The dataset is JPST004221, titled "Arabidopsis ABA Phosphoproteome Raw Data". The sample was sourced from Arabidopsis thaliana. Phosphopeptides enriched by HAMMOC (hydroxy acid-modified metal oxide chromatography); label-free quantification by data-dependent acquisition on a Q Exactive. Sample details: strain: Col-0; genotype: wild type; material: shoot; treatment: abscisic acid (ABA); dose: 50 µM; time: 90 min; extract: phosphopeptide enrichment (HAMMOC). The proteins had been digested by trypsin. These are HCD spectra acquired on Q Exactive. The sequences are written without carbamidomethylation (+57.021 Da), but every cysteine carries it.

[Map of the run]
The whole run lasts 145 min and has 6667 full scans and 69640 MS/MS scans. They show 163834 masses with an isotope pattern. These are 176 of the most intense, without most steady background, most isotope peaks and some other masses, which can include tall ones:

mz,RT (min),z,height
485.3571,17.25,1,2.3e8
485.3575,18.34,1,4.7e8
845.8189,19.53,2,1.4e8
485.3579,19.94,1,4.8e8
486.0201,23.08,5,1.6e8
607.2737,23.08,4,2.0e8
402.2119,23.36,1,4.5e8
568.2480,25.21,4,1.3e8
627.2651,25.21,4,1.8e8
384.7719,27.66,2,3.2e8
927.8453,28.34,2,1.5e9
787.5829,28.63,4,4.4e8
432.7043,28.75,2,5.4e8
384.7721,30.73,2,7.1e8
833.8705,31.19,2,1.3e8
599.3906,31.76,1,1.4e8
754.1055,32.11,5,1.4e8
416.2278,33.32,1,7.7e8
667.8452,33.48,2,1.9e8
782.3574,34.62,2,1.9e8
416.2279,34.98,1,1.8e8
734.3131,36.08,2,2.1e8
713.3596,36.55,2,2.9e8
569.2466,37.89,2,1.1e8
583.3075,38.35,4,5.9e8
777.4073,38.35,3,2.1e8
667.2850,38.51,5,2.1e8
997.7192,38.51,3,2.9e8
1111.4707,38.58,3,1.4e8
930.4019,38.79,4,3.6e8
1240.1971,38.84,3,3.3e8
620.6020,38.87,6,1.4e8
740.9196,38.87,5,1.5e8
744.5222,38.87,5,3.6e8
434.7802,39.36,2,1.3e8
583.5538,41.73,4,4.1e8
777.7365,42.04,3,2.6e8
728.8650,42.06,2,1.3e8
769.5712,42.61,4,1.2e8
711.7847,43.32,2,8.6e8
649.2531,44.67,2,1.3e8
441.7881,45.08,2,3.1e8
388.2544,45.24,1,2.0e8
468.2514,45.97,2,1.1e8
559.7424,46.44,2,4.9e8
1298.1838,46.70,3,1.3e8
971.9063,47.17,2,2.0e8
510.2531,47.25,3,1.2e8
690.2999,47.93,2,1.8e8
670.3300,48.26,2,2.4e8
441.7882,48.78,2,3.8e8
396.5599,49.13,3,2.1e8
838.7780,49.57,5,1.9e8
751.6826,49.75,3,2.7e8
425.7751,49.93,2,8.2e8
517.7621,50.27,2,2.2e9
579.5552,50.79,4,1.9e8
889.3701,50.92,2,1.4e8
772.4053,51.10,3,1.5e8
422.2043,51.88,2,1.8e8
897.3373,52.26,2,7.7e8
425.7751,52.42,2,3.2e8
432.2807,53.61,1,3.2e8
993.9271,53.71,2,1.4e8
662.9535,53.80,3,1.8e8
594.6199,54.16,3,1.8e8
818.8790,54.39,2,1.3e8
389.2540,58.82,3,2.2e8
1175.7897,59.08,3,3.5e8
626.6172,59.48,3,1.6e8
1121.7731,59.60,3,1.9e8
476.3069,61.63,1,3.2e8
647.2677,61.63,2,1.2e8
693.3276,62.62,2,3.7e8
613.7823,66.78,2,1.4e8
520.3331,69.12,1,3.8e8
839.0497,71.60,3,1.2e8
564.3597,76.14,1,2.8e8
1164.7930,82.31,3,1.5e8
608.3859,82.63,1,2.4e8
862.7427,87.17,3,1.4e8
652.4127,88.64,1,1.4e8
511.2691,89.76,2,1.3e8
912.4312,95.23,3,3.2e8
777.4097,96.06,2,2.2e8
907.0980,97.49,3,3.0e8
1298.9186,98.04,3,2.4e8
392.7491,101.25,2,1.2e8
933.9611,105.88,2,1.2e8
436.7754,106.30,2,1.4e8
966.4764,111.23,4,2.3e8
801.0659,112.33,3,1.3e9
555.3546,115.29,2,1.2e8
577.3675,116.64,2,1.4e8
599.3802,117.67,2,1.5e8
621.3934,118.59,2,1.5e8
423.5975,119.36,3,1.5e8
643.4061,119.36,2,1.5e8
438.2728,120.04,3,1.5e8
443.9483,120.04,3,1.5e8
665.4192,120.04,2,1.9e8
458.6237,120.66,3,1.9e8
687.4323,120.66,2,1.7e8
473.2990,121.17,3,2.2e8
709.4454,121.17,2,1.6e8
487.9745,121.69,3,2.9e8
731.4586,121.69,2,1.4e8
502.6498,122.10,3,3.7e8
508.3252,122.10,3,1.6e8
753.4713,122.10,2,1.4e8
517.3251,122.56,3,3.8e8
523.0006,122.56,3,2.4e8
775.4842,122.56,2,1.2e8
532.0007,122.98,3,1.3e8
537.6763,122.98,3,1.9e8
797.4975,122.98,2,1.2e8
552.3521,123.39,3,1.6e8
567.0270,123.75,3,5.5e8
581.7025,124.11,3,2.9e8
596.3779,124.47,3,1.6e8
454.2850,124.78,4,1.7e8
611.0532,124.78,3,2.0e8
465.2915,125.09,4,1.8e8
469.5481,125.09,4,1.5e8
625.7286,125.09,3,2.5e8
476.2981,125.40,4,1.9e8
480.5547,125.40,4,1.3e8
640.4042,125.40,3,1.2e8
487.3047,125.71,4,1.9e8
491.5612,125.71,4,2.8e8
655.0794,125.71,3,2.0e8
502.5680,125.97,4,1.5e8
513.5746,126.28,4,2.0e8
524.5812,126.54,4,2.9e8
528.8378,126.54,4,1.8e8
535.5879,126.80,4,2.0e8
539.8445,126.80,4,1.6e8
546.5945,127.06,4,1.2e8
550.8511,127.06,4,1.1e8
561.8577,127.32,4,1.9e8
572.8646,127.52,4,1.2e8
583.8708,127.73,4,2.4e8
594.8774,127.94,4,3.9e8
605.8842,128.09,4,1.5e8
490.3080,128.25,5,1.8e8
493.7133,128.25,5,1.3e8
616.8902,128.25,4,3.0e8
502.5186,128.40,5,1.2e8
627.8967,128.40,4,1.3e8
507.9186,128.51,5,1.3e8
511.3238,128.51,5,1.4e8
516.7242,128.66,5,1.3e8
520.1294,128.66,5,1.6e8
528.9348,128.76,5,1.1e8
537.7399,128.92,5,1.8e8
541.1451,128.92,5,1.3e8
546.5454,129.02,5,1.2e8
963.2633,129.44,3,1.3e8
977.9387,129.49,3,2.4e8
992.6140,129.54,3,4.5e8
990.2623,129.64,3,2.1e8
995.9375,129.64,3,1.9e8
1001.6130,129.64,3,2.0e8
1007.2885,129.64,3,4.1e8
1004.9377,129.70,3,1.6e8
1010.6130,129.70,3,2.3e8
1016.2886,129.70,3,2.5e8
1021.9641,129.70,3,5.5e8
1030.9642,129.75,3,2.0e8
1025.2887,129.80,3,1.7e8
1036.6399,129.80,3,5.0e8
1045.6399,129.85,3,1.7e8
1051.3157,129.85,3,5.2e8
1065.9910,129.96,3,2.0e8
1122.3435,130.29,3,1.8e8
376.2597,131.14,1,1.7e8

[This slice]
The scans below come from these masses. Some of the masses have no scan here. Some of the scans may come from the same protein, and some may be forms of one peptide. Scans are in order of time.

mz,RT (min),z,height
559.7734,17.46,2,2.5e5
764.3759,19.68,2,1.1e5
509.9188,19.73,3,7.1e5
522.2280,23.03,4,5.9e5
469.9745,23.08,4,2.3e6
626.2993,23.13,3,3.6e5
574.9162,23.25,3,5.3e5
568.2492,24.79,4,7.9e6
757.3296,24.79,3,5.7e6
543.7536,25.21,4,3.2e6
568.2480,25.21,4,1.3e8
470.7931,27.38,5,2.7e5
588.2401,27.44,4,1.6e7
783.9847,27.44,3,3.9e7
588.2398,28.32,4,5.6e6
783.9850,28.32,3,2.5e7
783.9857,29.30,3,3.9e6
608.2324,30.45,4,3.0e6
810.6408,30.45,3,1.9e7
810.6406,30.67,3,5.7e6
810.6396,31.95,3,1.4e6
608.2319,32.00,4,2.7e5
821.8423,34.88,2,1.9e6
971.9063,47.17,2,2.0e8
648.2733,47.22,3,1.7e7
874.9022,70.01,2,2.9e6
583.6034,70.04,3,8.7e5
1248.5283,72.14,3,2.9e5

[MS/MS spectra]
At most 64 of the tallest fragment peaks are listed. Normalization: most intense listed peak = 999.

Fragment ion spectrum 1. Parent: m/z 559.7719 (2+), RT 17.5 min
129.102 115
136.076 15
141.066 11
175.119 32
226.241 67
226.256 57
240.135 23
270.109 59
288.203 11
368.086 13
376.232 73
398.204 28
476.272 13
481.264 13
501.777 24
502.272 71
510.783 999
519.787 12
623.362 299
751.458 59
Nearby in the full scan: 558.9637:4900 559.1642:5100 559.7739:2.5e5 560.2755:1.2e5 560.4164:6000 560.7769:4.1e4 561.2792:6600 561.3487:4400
Matched peaks: {"175.119": "y1 +R", "288.203": "y2 +I", "623.362": "y5 +PTH", "751.458": "y6 +K", "376.232": "y6^2", "476.272": "y8^2 +AE", "368.086": "b3 +S(+79.97)AE", "141.066": "b2-H3PO4", "270.109": "b3-H3PO4", "398.204": "b4-H3PO4", "510.783": "precursor-H3PO4^2"}
Ranked matches:
1) S(+79.97)AEKPTHIR: 99%

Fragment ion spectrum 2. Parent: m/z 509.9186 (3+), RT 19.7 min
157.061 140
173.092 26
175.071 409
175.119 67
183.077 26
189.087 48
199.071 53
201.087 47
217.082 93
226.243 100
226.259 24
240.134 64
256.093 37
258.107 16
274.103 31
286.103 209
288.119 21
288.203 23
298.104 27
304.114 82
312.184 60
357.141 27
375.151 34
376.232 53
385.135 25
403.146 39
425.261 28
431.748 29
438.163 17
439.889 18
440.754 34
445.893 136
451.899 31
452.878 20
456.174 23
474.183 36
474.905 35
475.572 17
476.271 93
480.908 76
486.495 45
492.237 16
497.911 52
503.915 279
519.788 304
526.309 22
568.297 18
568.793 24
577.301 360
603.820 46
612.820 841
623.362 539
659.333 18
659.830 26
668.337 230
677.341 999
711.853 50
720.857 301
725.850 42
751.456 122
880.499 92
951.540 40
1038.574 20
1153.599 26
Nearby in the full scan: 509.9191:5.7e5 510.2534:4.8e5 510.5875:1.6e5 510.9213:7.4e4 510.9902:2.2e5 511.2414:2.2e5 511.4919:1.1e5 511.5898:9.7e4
Against scan 1, this peptide measures about 409.20 Da heavier. Recurring here: that scan's y1, y2, y5, y6, y6^2 and y8^2.
Matched peaks: {"175.119": "y1 +R", "288.203": "y2 +I", "425.261": "y3 +H", "526.309": "y4 +T", "623.362": "y5 +P", "312.184": "y5^2", "751.456": "y6 +K", "376.232": "y6^2", "880.499": "y7 +E", "440.754": "y7^2", "951.540": "y8 +A", "476.271": "y8^2", "1038.574": "y9 +S", "519.788": "y9^2", "1153.599": "y10 +D", "577.301": "y10^2", "612.820": "y11^2 +A", "677.341": "y12^2 +E", "451.899": "y12^3", "720.857": "y13^2 +S", "480.908": "y13^3", "175.071": "b2 +SS", "304.114": "b3 +E", "375.151": "b4 +A", "431.748": "y7-H2O^2", "568.297": "y10-H2O^2", "568.793": "y10-NH3^2", "603.820": "y11-H2O^2", "668.337": "y12-H2O^2", "711.853": "y13-H2O^2", "157.061": "b2-H2O", "286.103": "b3-H2O", "357.141": "b4-H2O", "503.915": "precursor-H2O^3", "173.092": "int(EA-CO)", "183.077": "int(EA-H2O)", "189.087": "int(SE-CO)", "199.071": "int(SE-H2O)", "201.087": "int(EA)", "217.082": "int(SE)", "256.093": "int(ADS-H2O)", "274.103": "int(ADS)", "288.119": "int(SEA)", "403.146": "int(SEAD)"}
Ranked matches:
1) SSEADSAEKPTHIR: 99%

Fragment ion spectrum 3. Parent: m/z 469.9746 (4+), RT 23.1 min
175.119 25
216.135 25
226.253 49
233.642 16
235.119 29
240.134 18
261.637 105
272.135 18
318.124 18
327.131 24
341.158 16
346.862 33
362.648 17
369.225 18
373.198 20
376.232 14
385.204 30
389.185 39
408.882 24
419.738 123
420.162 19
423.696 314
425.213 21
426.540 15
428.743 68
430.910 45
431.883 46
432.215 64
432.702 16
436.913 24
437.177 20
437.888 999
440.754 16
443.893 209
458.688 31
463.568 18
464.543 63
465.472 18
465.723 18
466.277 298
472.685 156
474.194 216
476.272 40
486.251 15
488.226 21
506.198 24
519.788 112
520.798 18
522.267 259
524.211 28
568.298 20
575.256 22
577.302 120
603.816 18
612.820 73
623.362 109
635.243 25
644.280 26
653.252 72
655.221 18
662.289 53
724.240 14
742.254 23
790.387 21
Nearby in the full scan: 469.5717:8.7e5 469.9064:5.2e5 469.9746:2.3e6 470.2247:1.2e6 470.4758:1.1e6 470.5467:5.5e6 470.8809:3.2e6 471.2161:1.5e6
Against scan 2, the neutral mass is about 349.14 Da heavier. The peaks in common include scan 2's y1, y5, y6^2, y7^2, y8^2, y9^2, y10^2 and y11^2. Moved by the same mass: scan 2's b2 to 524.211 (b5 here), b3 to 653.252 (b6 here).
Matched peaks: {"175.119": "y1 +R", "623.362": "y5", "376.232": "y6^2 +K", "440.754": "y7^2 +E", "476.272": "y8^2 +A", "519.788": "y9^2 +S", "346.862": "y9^3", "577.302": "y10^2 +D", "385.204": "y10^3", "612.820": "y11^2 +A", "408.882": "y11^3", "235.119": "b2 +PH", "437.177": "b4 +DS", "524.211": "b5 +S", "653.252": "b6 +E", "327.131": "b6^2", "362.648": "b7^2 +A", "420.162": "b8^2 +D", "568.298": "y10-H2O^2", "603.816": "y11-H2O^2", "506.198": "b5-H2O", "635.243": "b6-H2O", "318.124": "b6-H2O^2", "465.472": "precursor-H2O^4", "465.723": "precursor-NH3^4"}
Ranked matches:
1) PHDSSEADSAEKPTHIR: 99%

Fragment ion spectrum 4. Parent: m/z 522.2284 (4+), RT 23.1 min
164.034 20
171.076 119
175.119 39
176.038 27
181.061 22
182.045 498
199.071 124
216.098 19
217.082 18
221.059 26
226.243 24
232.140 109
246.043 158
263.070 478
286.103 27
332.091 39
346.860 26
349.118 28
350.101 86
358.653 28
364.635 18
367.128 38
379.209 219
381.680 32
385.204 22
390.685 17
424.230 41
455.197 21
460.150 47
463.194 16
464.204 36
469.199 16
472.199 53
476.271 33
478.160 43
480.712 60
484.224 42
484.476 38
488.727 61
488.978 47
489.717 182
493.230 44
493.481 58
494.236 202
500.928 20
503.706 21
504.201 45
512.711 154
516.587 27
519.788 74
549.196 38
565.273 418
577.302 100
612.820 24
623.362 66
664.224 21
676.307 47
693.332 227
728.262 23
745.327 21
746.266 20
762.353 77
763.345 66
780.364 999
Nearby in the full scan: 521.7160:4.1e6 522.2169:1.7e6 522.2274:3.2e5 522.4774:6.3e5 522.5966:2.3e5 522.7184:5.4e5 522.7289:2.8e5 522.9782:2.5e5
Matched peaks: {"175.119": "y1 +R", "623.362": "y5", "476.271": "y8^2 +AEK", "519.788": "y9^2 +S", "346.860": "y9^3", "577.302": "y10^2 +D", "385.204": "y10^3", "612.820": "y11^2 +A"}
Ranked matches:
1) EPHDSS(+79.97)EADSAEKPTHIR: 35%
2) EPHDS(+79.97)SEADSAEKPTHIR: 30%
The doubt is over which residue is modified.

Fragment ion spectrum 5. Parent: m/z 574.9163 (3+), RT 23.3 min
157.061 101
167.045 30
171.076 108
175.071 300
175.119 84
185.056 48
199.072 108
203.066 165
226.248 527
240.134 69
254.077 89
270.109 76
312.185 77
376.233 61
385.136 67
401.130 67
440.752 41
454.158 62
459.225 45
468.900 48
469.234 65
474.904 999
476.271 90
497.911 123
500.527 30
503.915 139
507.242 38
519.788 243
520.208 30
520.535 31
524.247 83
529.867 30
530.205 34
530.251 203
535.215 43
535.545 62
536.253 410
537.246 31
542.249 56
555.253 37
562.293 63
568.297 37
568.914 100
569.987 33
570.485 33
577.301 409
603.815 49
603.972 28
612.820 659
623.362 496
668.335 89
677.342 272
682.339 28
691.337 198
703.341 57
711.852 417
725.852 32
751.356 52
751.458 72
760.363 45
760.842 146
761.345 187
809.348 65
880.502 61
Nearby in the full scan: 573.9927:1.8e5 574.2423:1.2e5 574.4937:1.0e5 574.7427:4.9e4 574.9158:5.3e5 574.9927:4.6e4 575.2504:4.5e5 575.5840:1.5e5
Relative to scan 1, the neutral mass is about 604.20 Da heavier. Recurring here: scan 1's y1, y5, y6, y6^2 and y8^2.
Matched peaks: {"175.119": "y1 +R", "623.362": "y5", "312.185": "y5^2", "751.458": "y6 +K", "376.233": "y6^2", "880.502": "y7 +E", "440.752": "y7^2", "476.271": "y8^2 +A", "519.788": "y9^2 +S", "577.301": "y10^2 +D", "612.820": "y11^2 +A", "677.342": "y12^2 +E", "760.842": "y13^2 +S(+79.97)", "203.066": "b2 +DS", "568.297": "y10-H2O^2", "603.815": "y11-H2O^2", "668.335": "y12-H2O^2", "711.852": "y13-H3PO4^2", "185.056": "b2-H2O", "401.130": "b4-H3PO4", "175.071": "a2", "568.914": "precursor-H2O^3", "761.345": "y13^2 iso1"}
Ranked matches:
1) DSS(+79.97)EADSAEKPTHIR: 99%

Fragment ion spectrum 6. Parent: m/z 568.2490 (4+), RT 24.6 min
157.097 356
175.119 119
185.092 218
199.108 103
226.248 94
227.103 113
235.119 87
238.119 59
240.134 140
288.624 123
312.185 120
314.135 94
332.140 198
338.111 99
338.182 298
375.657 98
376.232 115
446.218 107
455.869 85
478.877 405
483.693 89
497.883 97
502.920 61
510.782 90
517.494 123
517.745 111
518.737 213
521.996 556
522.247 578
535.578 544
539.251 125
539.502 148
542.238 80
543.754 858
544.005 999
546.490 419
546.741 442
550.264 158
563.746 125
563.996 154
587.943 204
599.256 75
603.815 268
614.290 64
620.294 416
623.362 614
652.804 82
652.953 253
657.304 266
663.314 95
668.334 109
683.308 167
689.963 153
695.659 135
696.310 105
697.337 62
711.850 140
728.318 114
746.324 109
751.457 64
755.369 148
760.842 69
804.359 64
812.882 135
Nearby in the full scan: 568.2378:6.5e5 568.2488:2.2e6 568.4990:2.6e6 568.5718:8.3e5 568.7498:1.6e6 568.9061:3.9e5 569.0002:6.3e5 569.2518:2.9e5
Against scan 5, the neutral mass is about 547.24 Da heavier. The peaks in common include that scan's y1, y5, y5^2, y6, y6^2 and y13^2.
Matched peaks: {"175.119": "y1 +R", "623.362": "y5", "312.185": "y5^2", "751.457": "y6 +K", "376.232": "y6^2", "652.804": "y11^2", "760.842": "y13^2 +SE", "804.359": "y14^2 +S", "652.953": "y17^3 +PHD", "728.318": "y19^3 +PE", "546.490": "y19^4", "185.092": "b2 +SP", "314.135": "b3 +E", "332.140": "b6^2 +PHD", "375.657": "b7^2 +S", "483.693": "b9^2 +SE", "510.782": "y9-H3PO4^2", "603.815": "y11-H3PO4^2", "668.334": "y12-H3PO4^2", "711.850": "y13-H3PO4^2", "755.369": "y14-H3PO4^2", "812.882": "y15-H3PO4^2", "157.097": "a2", "543.754": "precursor-H3PO4^4", "563.746": "precursor-H2O^4", "563.996": "precursor-NH3^4", "544.005": "precursor-H3PO4^4 iso1", "546.741": "y19^4 iso1"}
Ranked matches:
1) SPEPHDSSEADS(+79.97)AEKPTHIR: 99%

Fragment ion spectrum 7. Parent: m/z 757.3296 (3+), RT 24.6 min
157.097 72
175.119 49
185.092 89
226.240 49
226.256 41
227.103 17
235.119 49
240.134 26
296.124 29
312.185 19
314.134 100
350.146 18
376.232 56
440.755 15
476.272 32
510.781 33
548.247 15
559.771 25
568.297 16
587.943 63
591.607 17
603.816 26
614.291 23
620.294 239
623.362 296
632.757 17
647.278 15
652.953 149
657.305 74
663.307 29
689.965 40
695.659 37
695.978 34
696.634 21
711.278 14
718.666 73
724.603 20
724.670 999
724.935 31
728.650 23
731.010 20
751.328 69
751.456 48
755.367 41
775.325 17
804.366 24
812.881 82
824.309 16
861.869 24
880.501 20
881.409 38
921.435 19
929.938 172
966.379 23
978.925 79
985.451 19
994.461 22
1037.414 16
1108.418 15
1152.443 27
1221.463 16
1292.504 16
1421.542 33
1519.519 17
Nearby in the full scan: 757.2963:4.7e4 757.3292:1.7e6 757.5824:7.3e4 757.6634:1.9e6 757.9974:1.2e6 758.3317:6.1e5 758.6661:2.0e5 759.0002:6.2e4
Same neutral mass as scan 6, at another charge and at about the same time. The peaks in common include scan 6's b2, b3, y1, y5, y5^2, y6, y6^2 and y17^3.
Matched peaks: {"175.119": "y1 +R", "623.362": "y5", "312.185": "y5^2", "751.456": "y6 +K", "376.232": "y6^2", "880.501": "y7 +E", "440.755": "y7^2", "476.272": "y8^2 +A", "559.771": "y9^2 +S(+79.97)", "861.869": "y15^2", "978.925": "y17^2 +PH", "652.953": "y17^3", "185.092": "b2 +SP", "314.134": "b3 +E", "548.247": "b5 +PH", "966.379": "b9", "1037.414": "b10 +A", "1152.443": "b11 +D", "1519.519": "b14 +S(+79.97)AE", "824.309": "b15^2 +K", "510.781": "y9-H3PO4^2", "568.297": "y10-H3PO4^2", "603.816": "y11-H3PO4^2", "755.367": "y14-H3PO4^2", "812.881": "y15-H3PO4^2", "881.409": "y16-H3PO4^2", "929.938": "y17-H3PO4^2", "994.461": "y18-H3PO4^2", "296.124": "b3-H2O", "1221.463": "b12-H3PO4", "1292.504": "b13-H3PO4", "1421.542": "b14-H3PO4", "711.278": "b14-H3PO4^2", "775.325": "b15-H3PO4^2", "157.097": "a2", "724.670": "precursor-H3PO4^3", "751.328": "precursor-H2O^3", "227.103": "int(PE)", "235.119": "int(PH)", "350.146": "int(PHD)"}
Ranked matches:
1) SPEPHDSSEADS(+79.97)AEKPTHIR: 99%

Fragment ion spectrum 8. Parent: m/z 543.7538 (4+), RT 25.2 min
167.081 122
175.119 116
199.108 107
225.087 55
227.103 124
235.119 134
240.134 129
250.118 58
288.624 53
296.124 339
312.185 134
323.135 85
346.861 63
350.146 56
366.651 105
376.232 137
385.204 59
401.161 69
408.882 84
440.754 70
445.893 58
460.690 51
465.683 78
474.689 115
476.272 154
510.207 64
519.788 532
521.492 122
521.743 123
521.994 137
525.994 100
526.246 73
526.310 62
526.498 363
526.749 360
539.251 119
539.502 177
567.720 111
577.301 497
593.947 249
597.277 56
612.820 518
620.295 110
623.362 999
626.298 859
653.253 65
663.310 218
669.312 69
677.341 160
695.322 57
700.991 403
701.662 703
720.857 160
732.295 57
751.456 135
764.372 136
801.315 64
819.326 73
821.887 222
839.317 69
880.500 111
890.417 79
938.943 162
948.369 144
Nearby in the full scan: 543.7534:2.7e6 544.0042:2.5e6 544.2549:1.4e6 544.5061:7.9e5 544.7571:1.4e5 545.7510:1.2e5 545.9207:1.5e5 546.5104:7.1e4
Against scan 6, this peptide measures about 97.98 Da lighter. The peaks in common include scan 6's y1, y5, y5^2, y6 and y6^2.
Matched peaks: {"175.119": "y1 +R", "526.310": "y4 +THI", "623.362": "y5 +P", "312.185": "y5^2", "751.456": "y6 +K", "376.232": "y6^2", "880.500": "y7 +E", "440.754": "y7^2", "476.272": "y8^2 +A", "519.788": "y9^2 +S", "346.861": "y9^3", "577.301": "y10^2 +D", "385.204": "y10^3", "612.820": "y11^2 +A", "408.882": "y11^3", "677.341": "y12^2 +E", "720.857": "y13^2 +S", "764.372": "y14^2 +S", "821.887": "y15^2 +D", "890.417": "y16^2 +H", "593.947": "y16^3", "938.943": "y17^2 +P", "626.298": "y17^3", "669.312": "y18^3 +E", "701.662": "y19^3 +P", "526.498": "y19^4", "167.081": "b2 +S(-18.01)P", "296.124": "b3 +E", "323.135": "b6^2 +PHD", "732.295": "b7 +S", "366.651": "b7^2", "819.326": "b8 +S", "948.369": "b9 +E", "474.689": "b9^2", "510.207": "b10^2 +A", "567.720": "b11^2 +D", "801.315": "b8-H2O", "401.161": "b8-H2O^2", "465.683": "b9-H2O^2", "539.251": "precursor-H2O^4", "539.502": "precursor-NH3^4", "199.108": "int(PT)", "227.103": "int(PE)", "235.119": "int(PH)", "350.146": "int(PHD)", "653.253": "int(PHDSSE)", "526.749": "y19^4 iso1"}
Ranked matches:
1) S(-18.01)PEPHDSSEADSAEKPTHIR: 85%

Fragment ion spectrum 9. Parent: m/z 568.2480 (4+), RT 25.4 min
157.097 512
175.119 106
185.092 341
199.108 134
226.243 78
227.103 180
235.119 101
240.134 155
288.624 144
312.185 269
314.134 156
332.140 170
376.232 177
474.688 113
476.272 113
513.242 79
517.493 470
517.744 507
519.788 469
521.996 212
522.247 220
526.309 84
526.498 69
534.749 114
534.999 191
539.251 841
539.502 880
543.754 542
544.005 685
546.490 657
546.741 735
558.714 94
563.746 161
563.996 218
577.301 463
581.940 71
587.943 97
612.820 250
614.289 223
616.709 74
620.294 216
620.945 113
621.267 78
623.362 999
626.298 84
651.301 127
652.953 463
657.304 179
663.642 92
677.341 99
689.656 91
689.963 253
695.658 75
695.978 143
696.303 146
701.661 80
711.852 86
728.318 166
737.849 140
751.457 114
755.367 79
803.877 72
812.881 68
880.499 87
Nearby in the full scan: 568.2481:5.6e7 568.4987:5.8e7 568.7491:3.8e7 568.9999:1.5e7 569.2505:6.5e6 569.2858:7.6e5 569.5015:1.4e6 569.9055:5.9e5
Same precursor as scan 6. A modification may sit on another residue here, which would move the fragments between the two sites. Shared peaks include that scan's y1, y5, y5^2, y6, y6^2, y17^3, y19^3 and y19^4.
Matched peaks: {"175.119": "y1 +R", "526.309": "y4 +THI", "623.362": "y5 +P", "312.185": "y5^2", "751.457": "y6 +K", "376.232": "y6^2", "880.499": "y7 +E", "476.272": "y8^2 +A", "519.788": "y9^2 +S", "577.301": "y10^2 +D", "612.820": "y11^2 +A", "677.341": "y12^2 +E", "652.953": "y17^3", "728.318": "y19^3 +PE", "546.490": "y19^4", "185.092": "b2 +SP", "314.134": "b3 +E", "332.140": "b6^2 +PHD", "616.709": "b11^2", "711.852": "y13-H3PO4^2", "755.367": "y14-H3PO4^2", "812.881": "y15-H3PO4^2", "474.688": "b9-H3PO4^2", "157.097": "a2", "543.754": "precursor-H3PO4^4", "563.746": "precursor-H2O^4", "563.996": "precursor-NH3^4", "199.108": "int(PT)", "227.103": "int(PE)", "235.119": "int(PH)", "544.005": "precursor-H3PO4^4 iso1", "546.741": "y19^4 iso1"}
Ranked matches:
1) SPEPHDSS(+79.97)EADSAEKPTHIR: 75%
2) SPEPHDS(+79.97)SEADSAEKPTHIR: 25%
The doubt is over which residue is modified.

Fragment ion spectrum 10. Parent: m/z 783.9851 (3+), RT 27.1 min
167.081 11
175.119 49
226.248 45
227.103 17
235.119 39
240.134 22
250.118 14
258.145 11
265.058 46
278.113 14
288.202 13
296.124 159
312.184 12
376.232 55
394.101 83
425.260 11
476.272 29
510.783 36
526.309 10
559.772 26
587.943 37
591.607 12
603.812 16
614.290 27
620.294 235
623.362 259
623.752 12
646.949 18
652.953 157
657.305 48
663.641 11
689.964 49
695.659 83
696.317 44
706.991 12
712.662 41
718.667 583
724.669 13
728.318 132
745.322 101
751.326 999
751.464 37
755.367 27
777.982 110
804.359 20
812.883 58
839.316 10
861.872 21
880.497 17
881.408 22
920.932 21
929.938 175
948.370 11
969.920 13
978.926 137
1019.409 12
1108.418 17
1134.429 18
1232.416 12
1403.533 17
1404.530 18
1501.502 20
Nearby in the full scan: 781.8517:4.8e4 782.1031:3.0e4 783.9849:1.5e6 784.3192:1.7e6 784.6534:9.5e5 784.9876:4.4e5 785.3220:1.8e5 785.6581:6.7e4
Against scan 7, the neutral mass is about 79.97 Da heavier. Shared peaks include that scan's y6, y6^2, y7, y8^2, y9^2, y15^2, y17^2 and y17^3. Moved by the same mass: scan 7's b2 to 265.058, b3 to 394.101, b11 to 1232.416.
Matched peaks: {"175.119": "y1 +R", "288.202": "y2 +I", "425.260": "y3 +H", "526.309": "y4 +T", "623.362": "y5 +P", "312.184": "y5^2", "751.464": "y6 +K", "376.232": "y6^2", "880.497": "y7 +E", "476.272": "y8^2 +A", "559.772": "y9^2 +S(+79.97)", "804.359": "y14^2", "861.872": "y15^2 +D", "978.926": "y17^2 +PH", "652.953": "y17^3", "728.318": "y19^3 +PE", "265.058": "b2 +S(+79.97)P", "394.101": "b3 +E", "1232.416": "b11", "510.783": "y9-H3PO4^2", "603.812": "y11-H3PO4^2", "755.367": "y14-H3PO4^2", "812.883": "y15-H3PO4^2", "881.408": "y16-H3PO4^2", "929.938": "y17-H3PO4^2", "969.920": "y17-H2O^2", "167.081": "b2-H3PO4", "296.124": "b3-H3PO4", "948.370": "b9-H3PO4", "1019.409": "b10-H3PO4", "1134.429": "b11-H3PO4", "1501.502": "b14-H3PO4", "751.326": "precursor-H3PO4^3", "777.982": "precursor-H2O^3", "227.103": "int(PE)", "235.119": "int(PH)", "240.134": "int(EK-H2O)", "258.145": "int(EK)"}
Ranked matches:
1) S(+79.97)PEPHDSSEADS(+79.97)AEKPTHIR: 99%

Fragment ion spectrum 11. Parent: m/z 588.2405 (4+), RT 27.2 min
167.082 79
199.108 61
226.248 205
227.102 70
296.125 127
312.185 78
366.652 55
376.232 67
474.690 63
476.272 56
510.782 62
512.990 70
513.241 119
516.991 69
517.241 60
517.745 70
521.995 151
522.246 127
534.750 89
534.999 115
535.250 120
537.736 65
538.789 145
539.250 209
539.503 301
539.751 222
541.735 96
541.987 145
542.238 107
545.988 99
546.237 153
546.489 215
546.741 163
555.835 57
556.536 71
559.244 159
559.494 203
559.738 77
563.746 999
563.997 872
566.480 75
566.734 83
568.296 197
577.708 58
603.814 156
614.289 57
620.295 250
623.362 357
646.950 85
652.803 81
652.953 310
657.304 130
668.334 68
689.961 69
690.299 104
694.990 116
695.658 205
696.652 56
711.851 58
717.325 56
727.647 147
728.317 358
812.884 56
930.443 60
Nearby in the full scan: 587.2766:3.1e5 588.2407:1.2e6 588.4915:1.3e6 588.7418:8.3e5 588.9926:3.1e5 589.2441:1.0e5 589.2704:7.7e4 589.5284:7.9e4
The same neutral mass as scan 10, in a different charge state and at about the same time. Recurring here: scan 10's y5, y5^2, y6^2, y8^2, y17^3 and y19^3.
Matched peaks: {"623.362": "y5", "312.185": "y5^2", "376.232": "y6^2 +K", "476.272": "y8^2 +AE", "652.803": "y11^2 +ADS(+79.97)", "717.325": "y12^2 +E", "652.953": "y17^3", "728.317": "y19^3 +PE", "546.489": "y19^4", "510.782": "y9-H3PO4^2", "568.296": "y10-H3PO4^2", "603.814": "y11-H3PO4^2", "668.334": "y12-H3PO4^2", "711.851": "y13-H3PO4^2", "812.884": "y15-H3PO4^2", "167.082": "b2-H3PO4", "296.125": "b3-H3PO4", "366.652": "b7-H3PO4^2", "474.690": "b9-H3PO4^2", "563.746": "precursor-H3PO4^4", "546.741": "y19^4 iso1", "563.997": "precursor-H3PO4^4 iso1"}
Ranked matches:
1) S(+79.97)PEPHDSSEADS(+79.97)AEKPTHIR: 99%

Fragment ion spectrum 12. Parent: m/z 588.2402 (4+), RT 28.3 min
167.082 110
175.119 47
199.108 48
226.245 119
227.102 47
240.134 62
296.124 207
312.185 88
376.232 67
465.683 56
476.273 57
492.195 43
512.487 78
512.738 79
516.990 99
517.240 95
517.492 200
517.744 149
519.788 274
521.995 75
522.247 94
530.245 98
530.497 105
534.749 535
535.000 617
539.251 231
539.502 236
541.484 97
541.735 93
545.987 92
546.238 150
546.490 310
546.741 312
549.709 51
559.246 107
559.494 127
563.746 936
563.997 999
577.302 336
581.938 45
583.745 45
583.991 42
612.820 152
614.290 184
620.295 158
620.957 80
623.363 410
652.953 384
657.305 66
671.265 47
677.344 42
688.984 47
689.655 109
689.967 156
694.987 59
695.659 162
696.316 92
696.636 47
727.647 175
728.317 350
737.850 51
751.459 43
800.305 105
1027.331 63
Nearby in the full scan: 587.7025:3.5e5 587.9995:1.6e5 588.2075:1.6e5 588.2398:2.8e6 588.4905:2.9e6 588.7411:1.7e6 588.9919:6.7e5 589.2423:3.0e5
Same precursor as scan 11. A modification may sit on another residue here, which would move the fragments between the two sites. Shared peaks include that scan's y5, y5^2, y6^2, y8^2, y17^3, y19^3 and y19^4.
Matched peaks: {"175.119": "y1 +R", "623.363": "y5", "312.185": "y5^2", "751.459": "y6 +K", "376.232": "y6^2", "476.273": "y8^2 +AE", "519.788": "y9^2 +S", "577.302": "y10^2 +D", "612.820": "y11^2 +A", "677.344": "y12^2 +E", "652.953": "y17^3", "728.317": "y19^3 +PE", "546.490": "y19^4", "167.082": "b2-H3PO4", "296.124": "b3-H3PO4", "563.746": "precursor-H3PO4^4", "546.741": "y19^4 iso1", "563.997": "precursor-H3PO4^4 iso1"}
Ranked matches:
1) S(+79.97)PEPHDS(+79.97)SEADSAEKPTHIR: 55%
2) S(+79.97)PEPHDSS(+79.97)EADSAEKPTHIR: 40%
The doubt is over which residue is modified.

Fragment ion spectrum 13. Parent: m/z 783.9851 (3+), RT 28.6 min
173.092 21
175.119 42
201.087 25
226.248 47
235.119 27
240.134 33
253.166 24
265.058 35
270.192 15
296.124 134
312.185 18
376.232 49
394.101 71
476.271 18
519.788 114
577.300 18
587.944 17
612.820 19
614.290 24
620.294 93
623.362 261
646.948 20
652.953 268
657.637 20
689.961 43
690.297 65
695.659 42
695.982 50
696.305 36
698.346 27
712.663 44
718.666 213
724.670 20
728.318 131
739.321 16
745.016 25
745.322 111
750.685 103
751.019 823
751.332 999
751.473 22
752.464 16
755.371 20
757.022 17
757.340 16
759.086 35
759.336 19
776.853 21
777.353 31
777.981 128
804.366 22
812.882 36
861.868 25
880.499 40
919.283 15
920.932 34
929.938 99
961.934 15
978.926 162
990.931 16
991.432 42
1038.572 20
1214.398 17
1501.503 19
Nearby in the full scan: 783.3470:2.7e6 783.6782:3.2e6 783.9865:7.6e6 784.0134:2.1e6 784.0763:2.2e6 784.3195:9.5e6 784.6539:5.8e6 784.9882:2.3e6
The same precursor as scan 10. A modification may sit on another residue here, which would move the fragments between the two sites. Recurring here: scan 10's y5^2, y6^2, y7, y8^2, y15^2, y17^2, y17^3 and y19^3.
Matched peaks: {"175.119": "y1 +R", "623.362": "y5", "312.185": "y5^2", "376.232": "y6^2 +K", "880.499": "y7 +E", "476.271": "y8^2 +A", "1038.572": "y9 +S", "519.788": "y9^2", "577.300": "y10^2 +D", "612.820": "y11^2 +A", "861.868": "y15^2", "978.926": "y17^2 +PH", "652.953": "y17^3", "728.318": "y19^3 +PE", "265.058": "b2 +S(+79.97)P", "394.101": "b3 +E", "270.192": "y2-H2O", "755.371": "y14-H3PO4^2", "812.882": "y15-H3PO4^2", "929.938": "y17-H3PO4^2", "296.124": "b3-H3PO4", "1214.398": "b11-H3PO4", "1501.503": "b14-H3PO4", "751.332": "precursor-H3PO4^3", "777.981": "precursor-H2O^3", "173.092": "int(EA-CO)", "201.087": "int(EA)", "235.119": "int(PH)"}
Ranked matches:
1) S(+79.97)PEPHDSS(+79.97)EADSAEKPTHIR: 50%
2) S(+79.97)PEPHDS(+79.97)SEADSAEKPTHIR: 45%
The doubt is over which residue is modified.

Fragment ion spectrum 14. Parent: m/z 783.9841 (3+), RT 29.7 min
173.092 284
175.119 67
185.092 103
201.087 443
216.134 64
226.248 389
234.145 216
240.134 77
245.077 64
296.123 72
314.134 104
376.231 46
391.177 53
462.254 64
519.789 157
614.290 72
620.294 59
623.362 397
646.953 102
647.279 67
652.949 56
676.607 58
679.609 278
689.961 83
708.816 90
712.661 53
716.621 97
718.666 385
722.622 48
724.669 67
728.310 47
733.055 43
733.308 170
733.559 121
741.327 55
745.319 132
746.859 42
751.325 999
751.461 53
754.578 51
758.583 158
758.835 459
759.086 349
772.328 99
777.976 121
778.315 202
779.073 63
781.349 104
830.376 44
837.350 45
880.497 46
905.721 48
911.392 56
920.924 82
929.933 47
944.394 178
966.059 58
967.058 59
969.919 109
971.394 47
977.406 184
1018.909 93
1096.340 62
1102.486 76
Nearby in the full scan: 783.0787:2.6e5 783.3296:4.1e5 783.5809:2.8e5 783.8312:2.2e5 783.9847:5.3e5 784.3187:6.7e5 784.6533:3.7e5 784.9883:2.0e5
The same precursor as scan 10, but 3 min later. A modification may sit on another residue here, which would move the fragments between the two sites. Recurring here: scan 10's y1, y5, y6, y6^2 and y7.
Matched peaks: {"175.119": "y1 +R", "623.362": "y5", "751.461": "y6 +K", "376.231": "y6^2", "880.497": "y7 +E", "519.789": "y9^2 +SA", "1018.909": "y17^2", "679.609": "y17^3", "722.622": "y18^3 +E", "185.092": "b2 +SP", "314.134": "b3 +E", "969.919": "y17-H3PO4^2", "296.123": "b3-H2O", "751.325": "precursor-H3PO4^3", "777.976": "precursor-H2O^3", "778.315": "precursor-NH3^3"}
Ranked matches:
1) SPEPHDS(+79.97)S(+79.97)EADSAEKPTHIR: 80%

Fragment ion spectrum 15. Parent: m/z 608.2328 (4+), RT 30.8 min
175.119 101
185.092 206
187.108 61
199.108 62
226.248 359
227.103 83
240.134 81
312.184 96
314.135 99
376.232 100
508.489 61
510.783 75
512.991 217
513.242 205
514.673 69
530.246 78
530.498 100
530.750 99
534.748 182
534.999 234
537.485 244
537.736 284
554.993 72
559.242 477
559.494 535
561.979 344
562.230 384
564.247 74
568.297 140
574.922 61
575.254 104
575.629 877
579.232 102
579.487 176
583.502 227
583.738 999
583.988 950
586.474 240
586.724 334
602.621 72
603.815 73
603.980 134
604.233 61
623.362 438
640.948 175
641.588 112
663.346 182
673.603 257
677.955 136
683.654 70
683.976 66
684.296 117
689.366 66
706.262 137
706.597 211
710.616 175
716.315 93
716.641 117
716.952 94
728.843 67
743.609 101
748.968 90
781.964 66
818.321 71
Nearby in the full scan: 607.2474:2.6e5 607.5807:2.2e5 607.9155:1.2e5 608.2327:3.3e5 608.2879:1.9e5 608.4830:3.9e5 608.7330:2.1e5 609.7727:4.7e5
Compared with scan 10, this peptide measures about 79.97 Da heavier. Recurring here: that scan's y1, y5, y5^2 and y6^2.
Matched peaks: {"175.119": "y1 +R", "623.362": "y5", "312.184": "y5^2", "376.232": "y6^2 +K", "706.262": "y17^3", "586.474": "y19^4 +PE", "185.092": "b2 +SP", "314.135": "b3 +E", "510.783": "y9-H3PO4^2", "568.297": "y10-H3PO4^2", "603.815": "y11-H3PO4^2", "514.673": "b9-H3PO4^2", "583.738": "precursor-H3PO4^4", "603.980": "precursor-NH3^4", "583.988": "precursor-H3PO4^4 iso1", "586.724": "y19^4 iso1", "604.233": "precursor-NH3^4 iso1", "706.597": "y17^3 iso1"}
Ranked matches:
1) SPEPHDS(+79.97)S(+79.97)EADS(+79.97)AEKPTHIR: 75%

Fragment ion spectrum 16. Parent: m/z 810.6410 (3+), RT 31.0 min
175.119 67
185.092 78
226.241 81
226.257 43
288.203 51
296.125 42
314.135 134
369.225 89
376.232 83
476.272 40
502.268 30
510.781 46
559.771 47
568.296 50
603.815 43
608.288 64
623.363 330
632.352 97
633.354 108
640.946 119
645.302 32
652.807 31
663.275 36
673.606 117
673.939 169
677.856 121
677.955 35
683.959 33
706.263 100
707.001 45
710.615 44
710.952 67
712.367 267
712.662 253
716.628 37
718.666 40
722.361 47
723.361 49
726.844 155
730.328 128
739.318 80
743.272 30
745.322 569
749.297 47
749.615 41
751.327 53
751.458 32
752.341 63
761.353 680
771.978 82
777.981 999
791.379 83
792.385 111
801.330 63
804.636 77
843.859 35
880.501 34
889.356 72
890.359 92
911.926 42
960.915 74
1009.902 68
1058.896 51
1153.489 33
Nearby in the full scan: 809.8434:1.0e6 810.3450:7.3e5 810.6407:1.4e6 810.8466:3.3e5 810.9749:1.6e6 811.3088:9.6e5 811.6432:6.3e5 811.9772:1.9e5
Relative to scan 10, the neutral mass is about 79.97 Da heavier. Shared peaks include that scan's y1, y2, y5, y6, y6^2, y7, y8^2 and y9^2.
Matched peaks: {"175.119": "y1 +R", "288.203": "y2 +I", "623.363": "y5 +PTH", "751.458": "y6 +K", "376.232": "y6^2", "880.501": "y7 +E", "476.272": "y8^2 +A", "559.771": "y9^2 +S(+79.97)", "652.807": "y11^2 +AD", "1058.896": "y17^2", "706.263": "y17^3", "185.092": "b2 +SP", "314.135": "b3 +E", "663.275": "b6 +PHD", "510.781": "y9-H3PO4^2", "568.296": "y10-H3PO4^2", "603.815": "y11-H3PO4^2", "1009.902": "y17-H3PO4^2", "296.125": "b3-H2O", "777.981": "precursor-H3PO4^3", "804.636": "precursor-H2O^3"}
Ranked matches:
1) SPEPHDS(+79.97)S(+79.97)EADS(+79.97)AEKPTHIR: 98%

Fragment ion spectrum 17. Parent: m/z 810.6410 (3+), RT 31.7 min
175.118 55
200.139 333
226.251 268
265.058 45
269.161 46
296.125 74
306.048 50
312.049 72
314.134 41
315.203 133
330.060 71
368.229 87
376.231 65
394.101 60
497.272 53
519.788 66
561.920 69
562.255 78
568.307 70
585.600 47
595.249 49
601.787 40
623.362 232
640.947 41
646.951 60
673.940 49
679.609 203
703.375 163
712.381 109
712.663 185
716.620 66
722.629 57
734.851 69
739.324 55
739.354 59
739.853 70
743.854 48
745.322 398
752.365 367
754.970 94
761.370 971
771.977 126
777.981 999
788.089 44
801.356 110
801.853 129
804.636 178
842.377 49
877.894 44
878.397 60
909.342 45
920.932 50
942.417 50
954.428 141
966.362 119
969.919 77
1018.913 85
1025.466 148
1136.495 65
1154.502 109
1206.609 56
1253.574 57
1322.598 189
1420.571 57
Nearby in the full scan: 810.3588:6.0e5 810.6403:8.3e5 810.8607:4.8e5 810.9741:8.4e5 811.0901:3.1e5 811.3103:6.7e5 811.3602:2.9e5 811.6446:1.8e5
The same precursor as scan 16. A modification may sit on another residue here, which would move the fragments between the two sites. The peaks in common include that scan's y1, y5 and y6^2.
Matched peaks: {"175.118": "y1 +R", "623.362": "y5", "376.231": "y6^2 +K", "519.788": "y9^2 +SAE", "1018.913": "y17^2", "679.609": "y17^3", "754.970": "y19^3 +PE", "265.058": "b2 +S(+79.97)P", "394.101": "b3 +E", "1206.609": "y11-H2O", "969.919": "y17-H3PO4^2", "296.125": "b3-H3PO4", "777.981": "precursor-H3PO4^3", "804.636": "precursor-H2O^3"}
Ranked matches:
1) S(+79.97)PEPHDS(+79.97)S(+79.97)EADSAEKPTHIR: 60%
2) S(+79.97)PEPHDS(+79.97)SEADS(+79.97)AEKPTHIR: 5%
The doubt is over which residue is modified.

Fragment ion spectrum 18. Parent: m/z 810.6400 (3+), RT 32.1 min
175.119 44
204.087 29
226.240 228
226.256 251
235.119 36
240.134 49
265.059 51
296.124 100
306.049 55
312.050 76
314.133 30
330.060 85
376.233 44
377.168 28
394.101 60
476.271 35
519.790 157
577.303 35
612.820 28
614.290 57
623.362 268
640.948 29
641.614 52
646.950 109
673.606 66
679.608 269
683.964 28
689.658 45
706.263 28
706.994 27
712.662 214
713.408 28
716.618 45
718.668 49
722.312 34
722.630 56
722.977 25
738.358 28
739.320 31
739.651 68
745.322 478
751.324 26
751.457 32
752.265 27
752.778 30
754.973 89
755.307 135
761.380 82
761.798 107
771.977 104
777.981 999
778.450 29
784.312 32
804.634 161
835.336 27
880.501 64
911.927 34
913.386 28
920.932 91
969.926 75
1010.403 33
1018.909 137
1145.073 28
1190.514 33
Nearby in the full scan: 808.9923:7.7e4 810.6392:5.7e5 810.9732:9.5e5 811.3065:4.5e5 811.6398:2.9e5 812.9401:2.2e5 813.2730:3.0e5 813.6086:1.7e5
Same precursor as scan 16. A modification may sit on another residue here, which would move the fragments between the two sites. Shared peaks include that scan's y1, y5, y6, y6^2, y7 and y8^2.
Matched peaks: {"175.119": "y1 +R", "623.362": "y5", "751.457": "y6 +K", "376.233": "y6^2", "880.501": "y7 +E", "476.271": "y8^2 +A", "519.790": "y9^2 +S", "577.303": "y10^2 +D", "612.820": "y11^2 +A", "1018.909": "y17^2", "679.608": "y17^3", "754.973": "y19^3 +PE", "265.059": "b2 +S(+79.97)P", "394.101": "b3 +E", "835.336": "y14-H2O^2", "969.926": "y17-H3PO4^2", "1010.403": "y17-NH3^2", "296.124": "b3-H3PO4", "777.981": "precursor-H3PO4^3", "804.634": "precursor-H2O^3", "235.119": "int(PH)", "755.307": "y19^3 iso1"}
Ranked matches:
1) S(+79.97)PEPHDS(+79.97)S(+79.97)EADSAEKPTHIR: 98%

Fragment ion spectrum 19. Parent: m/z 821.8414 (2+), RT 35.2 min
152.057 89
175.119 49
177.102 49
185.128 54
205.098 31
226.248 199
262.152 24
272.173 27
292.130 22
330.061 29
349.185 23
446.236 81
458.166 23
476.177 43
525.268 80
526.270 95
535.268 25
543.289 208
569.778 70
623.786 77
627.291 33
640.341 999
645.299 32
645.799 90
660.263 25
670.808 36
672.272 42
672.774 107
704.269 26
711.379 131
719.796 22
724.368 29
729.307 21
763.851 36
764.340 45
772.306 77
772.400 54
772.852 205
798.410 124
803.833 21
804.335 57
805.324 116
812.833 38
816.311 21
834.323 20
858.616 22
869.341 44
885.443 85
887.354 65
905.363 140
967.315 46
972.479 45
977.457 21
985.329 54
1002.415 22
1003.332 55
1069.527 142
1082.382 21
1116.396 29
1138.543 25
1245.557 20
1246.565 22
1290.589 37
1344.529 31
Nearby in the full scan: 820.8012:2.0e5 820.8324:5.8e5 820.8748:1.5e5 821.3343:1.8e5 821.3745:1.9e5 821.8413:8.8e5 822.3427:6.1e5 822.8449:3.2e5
Matched peaks: {"175.119": "y1 +R", "262.152": "y2 +S", "349.185": "y3 +S", "446.236": "y4 +P", "543.289": "y5 +P", "640.341": "y6 +P", "711.379": "y7 +A", "798.410": "y8 +S", "885.443": "y9 +S", "972.479": "y10 +S", "1069.527": "y11 +P", "535.268": "y11^2", "719.796": "y14^2 +SDS(+79.97)", "205.098": "b2 +GF", "292.130": "b3 +S", "1003.332": "b10", "1138.543": "y12-H3PO4", "569.778": "y12-H3PO4^2", "627.291": "y13-H3PO4^2", "670.808": "y14-H3PO4^2", "476.177": "b5-H3PO4", "660.263": "b7-H3PO4", "834.323": "b9-H3PO4", "905.363": "b10-H3PO4", "985.329": "b10-H2O", "1002.415": "b11-H3PO4", "1082.382": "b11-H2O", "177.102": "a2", "772.852": "precursor-H3PO4^2", "812.833": "precursor-H2O^2"}
Ranked matches:
1) GFSDS(+79.97)PSSSAPPPSSR: 99%

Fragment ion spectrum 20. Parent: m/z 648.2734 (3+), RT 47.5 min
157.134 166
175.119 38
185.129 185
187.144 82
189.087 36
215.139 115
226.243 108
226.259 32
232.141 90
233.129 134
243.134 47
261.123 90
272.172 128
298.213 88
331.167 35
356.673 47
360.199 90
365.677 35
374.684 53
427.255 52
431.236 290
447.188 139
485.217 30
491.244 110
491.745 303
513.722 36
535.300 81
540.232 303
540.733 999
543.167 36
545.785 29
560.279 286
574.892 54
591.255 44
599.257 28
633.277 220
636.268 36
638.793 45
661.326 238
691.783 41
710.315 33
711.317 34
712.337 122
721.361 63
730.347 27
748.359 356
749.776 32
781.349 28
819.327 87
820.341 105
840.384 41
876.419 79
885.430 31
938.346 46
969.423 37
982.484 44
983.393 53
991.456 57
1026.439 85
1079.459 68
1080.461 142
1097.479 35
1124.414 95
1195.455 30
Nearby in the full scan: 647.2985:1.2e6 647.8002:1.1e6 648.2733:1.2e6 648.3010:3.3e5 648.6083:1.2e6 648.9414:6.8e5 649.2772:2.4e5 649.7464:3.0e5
Matched peaks: {"175.119": "y1 +R", "232.141": "y2 +G", "360.199": "y3 +Q", "431.236": "y4 +A", "560.279": "y5 +E", "661.326": "y6 +T", "331.167": "y6^2", "748.359": "y7 +S", "374.684": "y7^2", "876.419": "y9 +GA", "185.129": "b2 +AL", "298.213": "b3 +L", "427.255": "b4 +E", "938.346": "b9", "1124.414": "b11 +EG", "1195.455": "b12 +A", "730.347": "y7-H2O", "365.677": "y7-H2O^2", "749.776": "y15-H2O^2", "969.423": "b10-H3PO4", "1026.439": "b11-H3PO4", "1097.479": "b12-H3PO4", "157.134": "a2"}
Ranked matches:
1) ALLEGGS(+79.97)DDEGASTEAQGR: 99%

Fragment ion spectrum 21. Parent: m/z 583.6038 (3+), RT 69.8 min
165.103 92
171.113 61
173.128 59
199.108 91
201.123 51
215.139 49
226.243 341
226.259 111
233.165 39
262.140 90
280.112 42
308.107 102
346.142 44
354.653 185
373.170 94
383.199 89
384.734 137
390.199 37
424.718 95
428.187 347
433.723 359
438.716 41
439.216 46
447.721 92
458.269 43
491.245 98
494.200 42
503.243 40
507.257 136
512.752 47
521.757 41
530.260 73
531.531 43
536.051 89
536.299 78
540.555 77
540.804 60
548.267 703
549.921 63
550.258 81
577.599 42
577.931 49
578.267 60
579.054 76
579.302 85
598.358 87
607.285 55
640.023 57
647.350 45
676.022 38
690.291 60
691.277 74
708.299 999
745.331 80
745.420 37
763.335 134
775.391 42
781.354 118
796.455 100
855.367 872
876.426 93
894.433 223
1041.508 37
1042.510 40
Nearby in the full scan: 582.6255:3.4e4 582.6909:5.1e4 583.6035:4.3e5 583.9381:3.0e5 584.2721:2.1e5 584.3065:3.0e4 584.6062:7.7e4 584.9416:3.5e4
Matched peaks: {"262.140": "y2 +DK", "390.199": "y3 +Q", "491.245": "y4 +T", "548.267": "y5 +G", "708.299": "y6 +C", "354.653": "y6^2", "855.367": "y7 +F", "428.187": "y7^2", "549.921": "y14^3", "199.108": "b2 +TP", "494.200": "b4 +S(+79.97)K", "607.285": "b5 +I", "781.354": "b7 +SS", "894.433": "b8 +I", "447.721": "b8^2", "1041.508": "b9 +F", "373.170": "y3-NH3", "530.260": "y5-H2O", "690.291": "y6-H2O", "691.277": "y6-NH3", "346.142": "y6-NH3^2", "775.391": "y14-H3PO4^2", "763.335": "b7-H2O", "796.455": "b8-H3PO4", "876.426": "b8-H2O", "438.716": "b8-H2O^2", "171.113": "a2", "577.599": "precursor-H2O^3", "577.931": "precursor-NH3^3", "173.128": "int(IS-CO)", "201.123": "int(IS)", "280.112": "int(FC-CO)", "308.107": "int(FC)", "550.258": "y14^3 iso1", "578.267": "precursor-NH3^3 iso1", "1042.510": "b9 iso1"}
Ranked matches:
1) TPS(+79.97)KISSIFCGTQDK: 85%
2) T(+79.97)PSKISSIFCGTQDK: 10%
The doubt is over which residue is modified.

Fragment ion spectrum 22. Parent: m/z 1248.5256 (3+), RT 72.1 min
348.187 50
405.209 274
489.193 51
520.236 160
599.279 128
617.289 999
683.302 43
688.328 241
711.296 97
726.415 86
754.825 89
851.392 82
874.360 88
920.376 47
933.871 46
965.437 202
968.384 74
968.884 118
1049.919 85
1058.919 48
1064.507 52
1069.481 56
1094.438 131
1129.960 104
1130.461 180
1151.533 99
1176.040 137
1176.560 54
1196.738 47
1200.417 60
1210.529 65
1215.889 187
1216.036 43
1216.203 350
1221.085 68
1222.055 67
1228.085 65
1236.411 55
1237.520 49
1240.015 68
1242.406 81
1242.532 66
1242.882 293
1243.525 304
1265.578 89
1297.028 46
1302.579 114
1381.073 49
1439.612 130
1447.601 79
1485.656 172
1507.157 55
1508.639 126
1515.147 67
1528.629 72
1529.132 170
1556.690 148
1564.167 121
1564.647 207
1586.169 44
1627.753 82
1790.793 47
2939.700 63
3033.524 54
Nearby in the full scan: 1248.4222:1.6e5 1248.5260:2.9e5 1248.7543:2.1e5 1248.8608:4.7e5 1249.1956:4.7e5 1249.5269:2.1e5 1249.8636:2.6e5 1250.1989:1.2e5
Matched peaks: {"348.187": "y4", "405.209": "y5 +G", "520.236": "y6 +N(+0.98)", "617.289": "y7 +P", "688.328": "y8 +A", "851.392": "y9 +Y", "965.437": "y10 +N", "1064.507": "y11 +V", "1151.533": "y12 +S", "1265.578": "y13 +N", "1485.656": "y15 +GY", "1556.690": "y16 +A", "1627.753": "y17 +A", "1790.793": "y18 +Y", "1069.481": "y21^2 +PYS", "711.296": "b6", "874.360": "b7 +Y", "1302.579": "b11", "1439.612": "b12 +H", "933.871": "b15^2 +S(+79.97)PY", "1058.919": "b17^2 +SY", "1094.438": "b18^2 +A", "1129.960": "b19^2 +A", "1240.015": "b21^2 +GY", "1297.028": "b22^2 +N", "1528.629": "b26^2", "1564.167": "b27^2 +A", "599.279": "y7-H2O", "1222.055": "y24-H3PO4^2", "1508.639": "b13-H3PO4", "754.825": "b13-H3PO4^2", "968.384": "b16-H2O^2", "968.884": "b16-NH3^2", "1049.919": "b17-H2O^2", "1381.073": "b24-H2O^2", "1515.147": "b27-H3PO4^2", "683.302": "a6", "1242.532": "precursor-H2O^3", "1130.461": "b19^2 iso1", "1529.132": "b26^2 iso1"}
Ranked matches:
1) LTEDDHYSQNVHS(+79.97)PYSYAAGYNSVNYAPN(+0.98)GSGGK: 90%

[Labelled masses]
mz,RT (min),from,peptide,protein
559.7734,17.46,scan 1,S(+79.97)AEKPTHIR,BTR1
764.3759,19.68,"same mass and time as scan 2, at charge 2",SSEADSAEKPTHIR,BTR1
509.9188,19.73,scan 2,SSEADSAEKPTHIR,BTR1
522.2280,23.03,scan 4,EPHDSS(+79.97)EADSAEKPTHIR (only a guess),"BTR1, if the peptide is right"
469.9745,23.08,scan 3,PHDSSEADSAEKPTHIR,BTR1
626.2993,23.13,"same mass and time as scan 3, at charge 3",PHDSSEADSAEKPTHIR,BTR1
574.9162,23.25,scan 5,DSS(+79.97)EADSAEKPTHIR,BTR1
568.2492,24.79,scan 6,SPEPHDSSEADS(+79.97)AEKPTHIR,BTR1
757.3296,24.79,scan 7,SPEPHDSSEADS(+79.97)AEKPTHIR,BTR1
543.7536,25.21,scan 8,S(-18.01)PEPHDSSEADSAEKPTHIR,BTR1
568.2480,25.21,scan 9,SPEPHDSS(+79.97)EADSAEKPTHIR (site uncertain),BTR1
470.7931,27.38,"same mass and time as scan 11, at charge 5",S(+79.97)PEPHDSSEADS(+79.97)AEKPTHIR,BTR1
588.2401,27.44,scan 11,S(+79.97)PEPHDSSEADS(+79.97)AEKPTHIR,BTR1
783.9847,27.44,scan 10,S(+79.97)PEPHDSSEADS(+79.97)AEKPTHIR,BTR1
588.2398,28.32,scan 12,S(+79.97)PEPHDS(+79.97)SEADSAEKPTHIR (site uncertain),BTR1
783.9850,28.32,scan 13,S(+79.97)PEPHDSS(+79.97)EADSAEKPTHIR (site uncertain),BTR1
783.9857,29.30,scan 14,SPEPHDS(+79.97)S(+79.97)EADSAEKPTHIR (uncertain),"BTR1, if the peptide is right"
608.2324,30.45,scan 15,SPEPHDS(+79.97)S(+79.97)EADS(+79.97)AEKPTHIR (uncertain),"BTR1, if the peptide is right"
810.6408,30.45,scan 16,SPEPHDS(+79.97)S(+79.97)EADS(+79.97)AEKPTHIR,BTR1
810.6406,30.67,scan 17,S(+79.97)PEPHDS(+79.97)S(+79.97)EADSAEKPTHIR (uncertain),"BTR1, if the peptide is right"
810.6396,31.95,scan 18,S(+79.97)PEPHDS(+79.97)S(+79.97)EADSAEKPTHIR,BTR1
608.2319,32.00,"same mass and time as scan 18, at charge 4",S(+79.97)PEPHDS(+79.97)S(+79.97)EADSAEKPTHIR,BTR1
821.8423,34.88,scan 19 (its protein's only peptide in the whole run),GFSDS(+79.97)PSSSAPPPSSR,At3g20650 (rests on one peptide)
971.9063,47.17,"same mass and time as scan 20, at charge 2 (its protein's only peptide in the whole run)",ALLEGGS(+79.97)DDEGASTEAQGR,ILA (rests on one peptide)
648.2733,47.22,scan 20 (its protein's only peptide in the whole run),ALLEGGS(+79.97)DDEGASTEAQGR,ILA (rests on one peptide)
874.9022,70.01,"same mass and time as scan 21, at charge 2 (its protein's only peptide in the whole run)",TPS(+79.97)KISSIFCGTQDK (site uncertain),PLIM2B (rests on one peptide)
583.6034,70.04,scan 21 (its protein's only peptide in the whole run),TPS(+79.97)KISSIFCGTQDK (site uncertain),PLIM2B (rests on one peptide)
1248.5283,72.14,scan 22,LTEDDHYSQNVHS(+79.97)PYSYAAGYNSVNYAPN(+0.98)GSGGK,BTR1

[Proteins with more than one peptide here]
- Scans 1, 2, 3, 5, 6, 7, 8, 9, 10, 11, 12, 13, 16, 18 and 22: 6 peptides of Protein BTR1 (BTR1, Q9LZ82). These scans cover residues 19-38 and 191-224 of its 313 residues. Scans 4, 14, 15 and 17 may belong here too.